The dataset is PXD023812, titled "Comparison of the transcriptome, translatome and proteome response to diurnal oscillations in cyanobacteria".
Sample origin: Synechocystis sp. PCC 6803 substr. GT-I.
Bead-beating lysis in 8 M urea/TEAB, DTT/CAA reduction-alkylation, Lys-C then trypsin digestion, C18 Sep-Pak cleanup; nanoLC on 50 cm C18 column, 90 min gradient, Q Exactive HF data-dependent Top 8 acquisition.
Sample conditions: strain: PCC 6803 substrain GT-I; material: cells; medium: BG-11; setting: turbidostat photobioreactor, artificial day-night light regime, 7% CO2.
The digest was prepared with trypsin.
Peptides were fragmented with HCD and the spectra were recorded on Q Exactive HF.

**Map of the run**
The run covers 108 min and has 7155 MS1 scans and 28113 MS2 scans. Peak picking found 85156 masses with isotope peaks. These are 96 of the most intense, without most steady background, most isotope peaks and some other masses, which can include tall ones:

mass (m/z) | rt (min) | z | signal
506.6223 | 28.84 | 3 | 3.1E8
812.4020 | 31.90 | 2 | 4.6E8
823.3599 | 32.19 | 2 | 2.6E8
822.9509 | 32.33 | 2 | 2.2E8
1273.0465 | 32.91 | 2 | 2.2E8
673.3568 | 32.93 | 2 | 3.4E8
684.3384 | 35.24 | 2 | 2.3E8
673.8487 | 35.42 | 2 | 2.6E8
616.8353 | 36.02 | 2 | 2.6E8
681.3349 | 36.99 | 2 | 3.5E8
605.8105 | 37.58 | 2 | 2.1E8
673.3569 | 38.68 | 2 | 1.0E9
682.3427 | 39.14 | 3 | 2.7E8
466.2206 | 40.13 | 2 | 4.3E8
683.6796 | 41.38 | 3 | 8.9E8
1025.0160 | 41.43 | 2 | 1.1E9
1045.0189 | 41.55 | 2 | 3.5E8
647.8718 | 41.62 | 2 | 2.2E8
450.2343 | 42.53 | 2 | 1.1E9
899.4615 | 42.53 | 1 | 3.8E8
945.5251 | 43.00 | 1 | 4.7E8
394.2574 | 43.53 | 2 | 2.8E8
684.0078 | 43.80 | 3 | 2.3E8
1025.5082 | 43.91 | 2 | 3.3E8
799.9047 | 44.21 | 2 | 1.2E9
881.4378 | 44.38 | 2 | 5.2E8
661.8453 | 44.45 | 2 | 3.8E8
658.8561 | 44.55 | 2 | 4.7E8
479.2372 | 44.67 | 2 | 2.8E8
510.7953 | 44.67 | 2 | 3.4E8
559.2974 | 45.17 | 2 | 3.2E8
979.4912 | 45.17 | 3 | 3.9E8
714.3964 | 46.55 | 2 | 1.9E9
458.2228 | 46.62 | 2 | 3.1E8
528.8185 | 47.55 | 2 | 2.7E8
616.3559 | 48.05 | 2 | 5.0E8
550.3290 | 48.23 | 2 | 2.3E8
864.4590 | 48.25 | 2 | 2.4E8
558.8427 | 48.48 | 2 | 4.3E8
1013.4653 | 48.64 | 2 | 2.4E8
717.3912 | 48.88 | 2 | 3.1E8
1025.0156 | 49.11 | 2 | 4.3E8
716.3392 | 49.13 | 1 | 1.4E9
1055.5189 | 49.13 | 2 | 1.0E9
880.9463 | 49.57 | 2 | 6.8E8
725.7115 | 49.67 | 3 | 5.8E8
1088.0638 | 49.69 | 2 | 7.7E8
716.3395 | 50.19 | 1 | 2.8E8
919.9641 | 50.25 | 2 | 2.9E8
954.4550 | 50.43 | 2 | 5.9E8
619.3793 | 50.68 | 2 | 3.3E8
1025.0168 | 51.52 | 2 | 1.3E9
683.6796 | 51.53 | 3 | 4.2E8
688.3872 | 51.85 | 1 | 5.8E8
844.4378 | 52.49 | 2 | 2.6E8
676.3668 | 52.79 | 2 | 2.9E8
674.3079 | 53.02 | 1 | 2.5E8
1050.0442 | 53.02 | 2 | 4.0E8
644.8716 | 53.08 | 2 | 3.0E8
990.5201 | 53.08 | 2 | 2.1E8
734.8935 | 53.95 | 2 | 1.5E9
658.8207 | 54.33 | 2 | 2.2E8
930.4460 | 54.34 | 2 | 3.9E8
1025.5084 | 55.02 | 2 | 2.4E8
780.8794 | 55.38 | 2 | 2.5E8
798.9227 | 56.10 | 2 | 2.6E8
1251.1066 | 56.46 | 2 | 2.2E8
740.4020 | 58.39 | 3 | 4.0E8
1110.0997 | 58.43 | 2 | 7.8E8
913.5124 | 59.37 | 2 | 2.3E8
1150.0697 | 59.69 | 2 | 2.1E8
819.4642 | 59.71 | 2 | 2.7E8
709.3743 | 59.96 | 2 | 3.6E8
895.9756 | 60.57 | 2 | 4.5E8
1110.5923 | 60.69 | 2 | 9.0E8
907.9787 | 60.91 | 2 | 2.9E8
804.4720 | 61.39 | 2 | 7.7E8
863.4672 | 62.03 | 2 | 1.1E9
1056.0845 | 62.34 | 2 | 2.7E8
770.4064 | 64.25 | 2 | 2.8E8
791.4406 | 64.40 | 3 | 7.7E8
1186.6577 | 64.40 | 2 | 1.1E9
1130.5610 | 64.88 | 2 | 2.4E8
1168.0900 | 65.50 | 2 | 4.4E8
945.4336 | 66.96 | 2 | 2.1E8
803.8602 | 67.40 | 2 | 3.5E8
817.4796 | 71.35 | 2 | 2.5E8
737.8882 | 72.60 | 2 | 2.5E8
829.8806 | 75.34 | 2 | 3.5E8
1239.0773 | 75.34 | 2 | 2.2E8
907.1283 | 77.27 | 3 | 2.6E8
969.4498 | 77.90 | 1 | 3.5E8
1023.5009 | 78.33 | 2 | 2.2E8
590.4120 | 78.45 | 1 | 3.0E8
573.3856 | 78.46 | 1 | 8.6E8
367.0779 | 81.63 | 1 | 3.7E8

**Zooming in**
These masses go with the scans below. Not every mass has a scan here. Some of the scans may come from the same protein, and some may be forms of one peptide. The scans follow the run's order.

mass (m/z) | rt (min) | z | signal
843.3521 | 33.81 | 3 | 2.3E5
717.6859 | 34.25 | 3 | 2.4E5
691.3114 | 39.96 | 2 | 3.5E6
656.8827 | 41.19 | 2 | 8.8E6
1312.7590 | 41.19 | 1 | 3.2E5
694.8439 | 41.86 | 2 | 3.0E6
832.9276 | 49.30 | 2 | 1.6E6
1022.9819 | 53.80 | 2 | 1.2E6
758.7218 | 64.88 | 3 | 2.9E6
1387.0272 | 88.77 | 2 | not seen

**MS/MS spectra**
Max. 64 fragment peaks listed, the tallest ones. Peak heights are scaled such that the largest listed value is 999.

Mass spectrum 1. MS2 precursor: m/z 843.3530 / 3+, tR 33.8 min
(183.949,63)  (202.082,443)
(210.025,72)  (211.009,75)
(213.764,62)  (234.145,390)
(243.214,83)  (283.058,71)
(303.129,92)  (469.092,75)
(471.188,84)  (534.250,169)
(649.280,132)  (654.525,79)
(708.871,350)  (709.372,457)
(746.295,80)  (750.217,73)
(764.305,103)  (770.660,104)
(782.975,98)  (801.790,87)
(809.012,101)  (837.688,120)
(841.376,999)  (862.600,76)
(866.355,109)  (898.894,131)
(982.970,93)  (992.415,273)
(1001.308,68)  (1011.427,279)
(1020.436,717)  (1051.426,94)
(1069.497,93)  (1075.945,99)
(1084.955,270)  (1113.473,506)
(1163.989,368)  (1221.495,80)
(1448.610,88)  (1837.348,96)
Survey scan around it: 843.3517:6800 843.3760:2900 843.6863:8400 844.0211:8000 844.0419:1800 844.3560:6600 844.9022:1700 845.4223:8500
Annotation:
202.082 → b2
234.145 → y2
303.129 → b3
471.188 → b5-H2O
534.250 → y5
649.280 → y6
746.295 → y7-H2O
764.305 → y7
837.688 → parent-NH3+++
841.376 → y14++
898.894 → y15++
1011.427 → y18-H2O++
1020.436 → y18++
1051.426 → y9
1075.945 → y19-H2O++
1084.955 → y19++
1113.473 → y20++
1163.989 → y21++
Ranked matches:
- SNTGEGGEDPERFTWTN[+0.9840]DQGDSK (0.98)
Source protein: Ferredoxin-dependent glutamate synthase 1 (gltB, P55037)

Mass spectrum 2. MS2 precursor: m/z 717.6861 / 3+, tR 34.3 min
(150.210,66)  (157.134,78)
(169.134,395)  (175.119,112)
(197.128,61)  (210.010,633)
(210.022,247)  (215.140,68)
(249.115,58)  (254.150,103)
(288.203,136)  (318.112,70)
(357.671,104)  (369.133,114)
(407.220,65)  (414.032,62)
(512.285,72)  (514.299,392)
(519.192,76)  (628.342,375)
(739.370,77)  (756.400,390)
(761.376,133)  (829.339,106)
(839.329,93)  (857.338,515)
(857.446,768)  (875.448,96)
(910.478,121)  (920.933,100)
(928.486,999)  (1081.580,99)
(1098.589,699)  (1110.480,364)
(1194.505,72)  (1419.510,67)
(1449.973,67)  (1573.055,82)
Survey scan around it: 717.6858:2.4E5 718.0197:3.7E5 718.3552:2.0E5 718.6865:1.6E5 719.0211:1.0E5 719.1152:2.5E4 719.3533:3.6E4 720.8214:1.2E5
Annotation:
169.134 → internal PV-CO
175.119 → y1
197.128 → internal PV
254.150 → internal PVG
288.203 → y2
369.133 → b3
512.285 → y9-H2O++
514.299 → y4
628.342 → y5
739.370 → y6-NH3
756.400 → y6
829.339 → a7
839.329 → b7-H2O
857.338 → b7
857.446 → y7
910.478 → y8-H2O
928.486 → y8
1098.589 → y10
1110.480 → b10
Ranked matches:
- AC[+57.0215]HLNTC[+57.0215]PVGIATQNPELR (0.99)
Source protein: Ferredoxin-dependent glutamate synthase 1 (gltB, P55037)

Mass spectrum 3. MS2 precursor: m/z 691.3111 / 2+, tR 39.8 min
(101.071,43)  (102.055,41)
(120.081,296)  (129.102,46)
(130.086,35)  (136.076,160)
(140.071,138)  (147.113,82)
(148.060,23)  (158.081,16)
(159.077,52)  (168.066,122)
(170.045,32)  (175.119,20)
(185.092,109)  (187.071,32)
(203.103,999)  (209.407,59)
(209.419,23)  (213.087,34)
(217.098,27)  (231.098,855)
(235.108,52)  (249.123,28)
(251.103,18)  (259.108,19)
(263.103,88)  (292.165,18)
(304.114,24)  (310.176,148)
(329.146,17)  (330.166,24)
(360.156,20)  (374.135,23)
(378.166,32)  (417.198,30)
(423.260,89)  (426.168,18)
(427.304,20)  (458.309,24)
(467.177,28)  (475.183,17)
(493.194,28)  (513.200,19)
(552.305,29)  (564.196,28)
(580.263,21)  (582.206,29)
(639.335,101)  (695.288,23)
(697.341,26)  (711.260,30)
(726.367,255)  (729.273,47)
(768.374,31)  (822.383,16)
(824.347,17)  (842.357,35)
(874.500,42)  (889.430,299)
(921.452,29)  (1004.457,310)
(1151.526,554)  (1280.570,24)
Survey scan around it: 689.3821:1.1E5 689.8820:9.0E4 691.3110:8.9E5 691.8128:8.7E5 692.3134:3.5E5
Annotation:
102.055 → immonium E
120.081 → immonium F
129.102 → y1-H2O
130.086 → y1-NH3
136.076 → immonium Y
147.113 → y1
203.103 → a2
213.087 → b2-H2O
231.098 → b2
235.108 → internal FD-CO
251.103 → internal YS
263.103 → internal FD
292.165 → y2-H2O
304.114 → internal SSE
310.176 → y2
330.166 → internal SEI
360.156 → b3-H2O
378.166 → b3
417.198 → internal SSEI
423.260 → y3
426.168 → internal FDY
467.177 → internal YSSE
475.183 → b4-H2O
493.194 → b4
513.200 → internal FDYS
552.305 → y4
639.335 → y5
726.367 → y6
889.430 → y7
1004.457 → y8
1151.526 → y9
1280.570 → y10
Ranked matches:
- TEFDYSSEIYK (0.99)
Source protein: Aldehyde decarbonylase (sll0208, Q55688)

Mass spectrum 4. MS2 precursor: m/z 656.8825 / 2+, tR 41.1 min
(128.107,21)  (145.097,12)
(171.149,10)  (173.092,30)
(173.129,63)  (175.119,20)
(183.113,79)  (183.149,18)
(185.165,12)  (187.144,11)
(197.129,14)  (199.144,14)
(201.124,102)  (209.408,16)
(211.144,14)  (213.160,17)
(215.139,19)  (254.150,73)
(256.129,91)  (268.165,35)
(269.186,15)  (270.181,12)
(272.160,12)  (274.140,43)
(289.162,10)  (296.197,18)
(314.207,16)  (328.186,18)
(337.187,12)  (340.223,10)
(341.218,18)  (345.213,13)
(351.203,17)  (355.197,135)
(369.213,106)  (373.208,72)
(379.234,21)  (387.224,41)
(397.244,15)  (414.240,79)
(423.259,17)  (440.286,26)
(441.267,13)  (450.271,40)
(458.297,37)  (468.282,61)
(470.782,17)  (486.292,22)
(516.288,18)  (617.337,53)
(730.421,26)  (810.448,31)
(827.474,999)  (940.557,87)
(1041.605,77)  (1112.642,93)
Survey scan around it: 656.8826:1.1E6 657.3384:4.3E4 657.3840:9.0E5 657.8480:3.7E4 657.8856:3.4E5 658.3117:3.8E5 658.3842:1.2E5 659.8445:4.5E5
Annotation:
145.097 → internal TA-CO
173.092 → internal TA
173.129 → a2
175.119 → y1
183.113 → b2-H2O
183.149 → internal LP-CO
187.144 → internal TL-CO
197.129 → internal TL-H2O
201.124 → b2
211.144 → internal LP
215.139 → internal TL
254.150 → b3-H2O
256.129 → internal TAT-H2O
272.160 → b3
274.140 → internal TAT
289.162 → y2
345.213 → a4
355.197 → b4-H2O
373.208 → b4
387.224 → internal TATL
414.240 → y7++
458.297 → a5
468.282 → b5-H2O
470.782 → y8++
486.292 → b5
516.288 → y4
617.337 → y5
730.421 → y6
810.448 → y7-NH3
827.474 → y7
940.557 → y8
1041.605 → y9
1112.642 → y10
Ranked matches:
- VTATLPITNINR (0.99)
Source protein: Ferredoxin-dependent glutamate synthase 1 (gltB, P55037)

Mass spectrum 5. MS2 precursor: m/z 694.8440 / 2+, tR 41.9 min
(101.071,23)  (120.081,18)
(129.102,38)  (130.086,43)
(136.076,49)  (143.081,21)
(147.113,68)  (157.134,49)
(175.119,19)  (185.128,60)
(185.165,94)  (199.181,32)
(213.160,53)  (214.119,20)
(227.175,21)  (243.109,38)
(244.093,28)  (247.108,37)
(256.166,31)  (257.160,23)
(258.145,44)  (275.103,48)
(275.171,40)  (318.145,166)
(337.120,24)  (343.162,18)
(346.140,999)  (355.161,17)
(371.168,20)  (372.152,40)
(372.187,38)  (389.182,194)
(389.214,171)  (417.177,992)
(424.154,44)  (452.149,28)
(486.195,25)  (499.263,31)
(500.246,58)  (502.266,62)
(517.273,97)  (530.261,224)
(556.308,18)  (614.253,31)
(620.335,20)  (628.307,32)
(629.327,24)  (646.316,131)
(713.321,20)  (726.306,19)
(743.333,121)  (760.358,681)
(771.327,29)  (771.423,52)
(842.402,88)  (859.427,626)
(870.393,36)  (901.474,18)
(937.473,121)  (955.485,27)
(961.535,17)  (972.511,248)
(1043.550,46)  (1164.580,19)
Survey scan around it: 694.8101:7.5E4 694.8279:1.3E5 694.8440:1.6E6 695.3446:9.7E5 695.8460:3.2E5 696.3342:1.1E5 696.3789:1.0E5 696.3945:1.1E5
Annotation:
101.071 → immonium Q
129.102 → y1-H2O
130.086 → y1-NH3
136.076 → immonium Y
143.081 → internal AA
147.113 → y1
157.134 → internal AL-CO
185.128 → internal AL
185.165 → internal LV-CO
213.160 → internal LV
214.119 → internal VN
243.109 → internal QN
244.093 → internal NE
247.108 → a2
256.166 → internal AAL
257.160 → y2-H2O
258.145 → y2-NH3
275.103 → b2
275.171 → y2
318.145 → a3
343.162 → internal VNE
346.140 → b3
371.168 → internal QNQ
372.152 → internal NEQ
372.187 → y3-NH3
389.182 → a4
389.214 → y3
417.177 → b4
486.195 → internal NEQN
499.263 → y4-H2O
500.246 → y4-NH3
502.266 → a5
517.273 → y4
530.261 → b5
628.307 → y5-H2O
629.327 → b6
646.316 → y5
743.333 → y6-NH3
760.358 → y6
842.402 → y7-NH3
859.427 → y7
955.485 → y8-NH3
972.511 → y8
1043.550 → y9
Ranked matches:
- [-17.0265]-QYAALVNEQNQK (0.99)
Source protein: Ferredoxin-dependent glutamate synthase 1 (gltB, P55037)

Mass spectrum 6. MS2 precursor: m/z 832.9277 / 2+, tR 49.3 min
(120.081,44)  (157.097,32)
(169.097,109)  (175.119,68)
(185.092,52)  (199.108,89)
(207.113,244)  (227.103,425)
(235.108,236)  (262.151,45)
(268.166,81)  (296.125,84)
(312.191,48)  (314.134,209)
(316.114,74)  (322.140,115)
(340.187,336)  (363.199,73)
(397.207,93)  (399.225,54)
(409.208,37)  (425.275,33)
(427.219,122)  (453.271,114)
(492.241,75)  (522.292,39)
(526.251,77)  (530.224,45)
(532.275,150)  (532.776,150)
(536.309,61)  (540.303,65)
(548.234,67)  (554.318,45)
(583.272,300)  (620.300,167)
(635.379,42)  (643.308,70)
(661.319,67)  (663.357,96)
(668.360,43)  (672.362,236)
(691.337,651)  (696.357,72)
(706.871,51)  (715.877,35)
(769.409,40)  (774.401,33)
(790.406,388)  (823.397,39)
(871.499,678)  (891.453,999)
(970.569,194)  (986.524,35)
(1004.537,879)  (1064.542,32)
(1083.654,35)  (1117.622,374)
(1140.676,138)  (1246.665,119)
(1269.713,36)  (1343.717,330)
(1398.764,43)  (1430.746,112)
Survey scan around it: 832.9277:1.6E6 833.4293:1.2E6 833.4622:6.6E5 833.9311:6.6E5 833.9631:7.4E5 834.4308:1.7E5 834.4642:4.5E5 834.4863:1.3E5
Annotation:
120.081 → immonium F
157.097 → internal SP-CO
175.119 → y1
185.092 → internal SP
199.108 → internal PE-CO
207.113 → a2
227.103 → internal PE
235.108 → b2
262.151 → y2
296.125 → internal SPE-H2O
314.134 → internal SPE
322.140 → b3
340.187 → internal PEI
363.199 → y3
427.219 → internal SPEI
453.271 → internal PEIL
492.241 → y4
530.224 → b5-H2O
548.234 → b5
554.318 → internal PEILT
620.300 → y5
643.308 → b6-H2O
661.319 → b6
663.357 → y12-H2O++
672.362 → y12++
691.337 → y6
706.871 → y13-H2O++
715.877 → y13++
774.401 → b7
790.406 → y7
891.453 → y8
986.524 → y9-H2O
1004.537 → y9
1117.622 → y10
1246.665 → y11
1343.717 → y12
1430.746 → y13
Ranked matches:
- SFSPEILTVAQETSR (0.99)
Source protein: Slr1962 protein (slr1962, P74100)

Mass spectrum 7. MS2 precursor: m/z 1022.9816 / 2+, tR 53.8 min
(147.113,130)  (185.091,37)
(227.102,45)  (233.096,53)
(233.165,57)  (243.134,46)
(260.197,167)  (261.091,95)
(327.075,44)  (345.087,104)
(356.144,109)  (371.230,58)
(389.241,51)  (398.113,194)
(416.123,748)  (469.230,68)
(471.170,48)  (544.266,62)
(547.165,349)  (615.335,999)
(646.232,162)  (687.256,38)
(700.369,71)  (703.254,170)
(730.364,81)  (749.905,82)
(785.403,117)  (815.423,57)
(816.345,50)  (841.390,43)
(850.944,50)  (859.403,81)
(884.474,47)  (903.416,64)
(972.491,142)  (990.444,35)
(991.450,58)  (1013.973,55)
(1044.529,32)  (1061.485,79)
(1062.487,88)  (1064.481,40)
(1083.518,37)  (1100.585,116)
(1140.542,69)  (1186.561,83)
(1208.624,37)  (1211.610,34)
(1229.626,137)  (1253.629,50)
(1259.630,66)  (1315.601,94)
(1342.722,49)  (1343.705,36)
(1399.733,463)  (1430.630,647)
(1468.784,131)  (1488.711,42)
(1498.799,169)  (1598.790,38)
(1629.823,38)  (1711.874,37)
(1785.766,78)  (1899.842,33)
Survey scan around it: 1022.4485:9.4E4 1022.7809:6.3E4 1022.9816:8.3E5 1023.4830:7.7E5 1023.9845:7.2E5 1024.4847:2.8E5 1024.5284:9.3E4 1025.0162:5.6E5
Annotation:
147.113 → y1
227.102 → internal PE
243.134 → internal LE
260.197 → y2
327.075 → b3-H2O
345.087 → b3
356.144 → internal PEE
371.230 → y3-H2O
389.241 → y3
398.113 → b4-H2O
416.123 → b4
469.230 → internal PEEI
471.170 → internal EDPE
547.165 → b5
615.335 → y5
646.232 → b6
700.369 → y12++
703.254 → b7
730.364 → y6
749.905 → y13++
815.423 → y14++
816.345 → b8
841.390 → y7-H2O
850.944 → y15++
859.403 → y7
972.491 → y8
1013.973 → parent-H2O++
1100.585 → y9
1186.561 → b11
1211.610 → y10-H2O
1229.626 → y10
1315.601 → b12
1342.722 → y11
1399.733 → y12
1430.630 → b13
1498.799 → y13
1785.766 → b16
Ranked matches:
- C[+57.0215]N[-17.0265]SAMVGLEKLEDPEEIK (0.75)
- none of these (0.25)
Source protein: Ferredoxin-dependent glutamate synthase 1 (gltB, P55037), if the peptide is right

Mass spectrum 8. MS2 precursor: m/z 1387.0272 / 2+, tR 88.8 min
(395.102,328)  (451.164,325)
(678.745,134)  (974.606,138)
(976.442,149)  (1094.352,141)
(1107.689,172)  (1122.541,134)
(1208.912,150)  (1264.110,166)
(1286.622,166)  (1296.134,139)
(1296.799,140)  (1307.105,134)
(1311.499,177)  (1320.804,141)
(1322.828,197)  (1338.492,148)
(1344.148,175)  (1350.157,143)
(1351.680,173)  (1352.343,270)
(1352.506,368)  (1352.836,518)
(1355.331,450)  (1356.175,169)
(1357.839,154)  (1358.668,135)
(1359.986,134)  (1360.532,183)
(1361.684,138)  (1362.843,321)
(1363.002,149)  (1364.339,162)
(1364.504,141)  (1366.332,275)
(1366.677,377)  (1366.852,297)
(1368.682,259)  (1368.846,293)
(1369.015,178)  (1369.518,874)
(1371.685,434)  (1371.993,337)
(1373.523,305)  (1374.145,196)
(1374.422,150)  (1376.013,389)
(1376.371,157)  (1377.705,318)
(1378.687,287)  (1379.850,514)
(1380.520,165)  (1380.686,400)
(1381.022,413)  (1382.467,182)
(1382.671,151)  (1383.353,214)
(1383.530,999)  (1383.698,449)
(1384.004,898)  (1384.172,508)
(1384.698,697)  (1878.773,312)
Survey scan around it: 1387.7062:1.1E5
Annotation: no ion series assigned
Ranked matches: unknown

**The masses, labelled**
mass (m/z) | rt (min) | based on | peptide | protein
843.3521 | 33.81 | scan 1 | SNTGEGGEDPERFTWTN[+0.9840]DQGDSK | gltB
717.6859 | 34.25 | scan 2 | AC[+57.0215]HLNTC[+57.0215]PVGIATQNPELR | gltB
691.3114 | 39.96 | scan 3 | TEFDYSSEIYK | sll0208
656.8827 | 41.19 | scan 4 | VTATLPITNINR | gltB
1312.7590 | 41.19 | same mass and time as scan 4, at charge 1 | VTATLPITNINR | gltB
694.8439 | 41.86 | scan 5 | [-17.0265]-QYAALVNEQNQK | gltB
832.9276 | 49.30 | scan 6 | SFSPEILTVAQETSR | Slr1962 protein (P74100)
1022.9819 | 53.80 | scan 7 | C[+57.0215]N[-17.0265]SAMVGLEKLEDPEEIK (uncertain) | gltB, if the peptide is right
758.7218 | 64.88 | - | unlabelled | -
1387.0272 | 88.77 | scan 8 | unlabelled | -

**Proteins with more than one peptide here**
- Scans 1, 2, 4 and 5: 4 peptides of Ferredoxin-dependent glutamate synthase 1 (gltB, P55037). These scans cover residues 858-869, 929-951, 1155-1173 and 1280-1291 of its 1550 residues. Scan 7 may belong here too.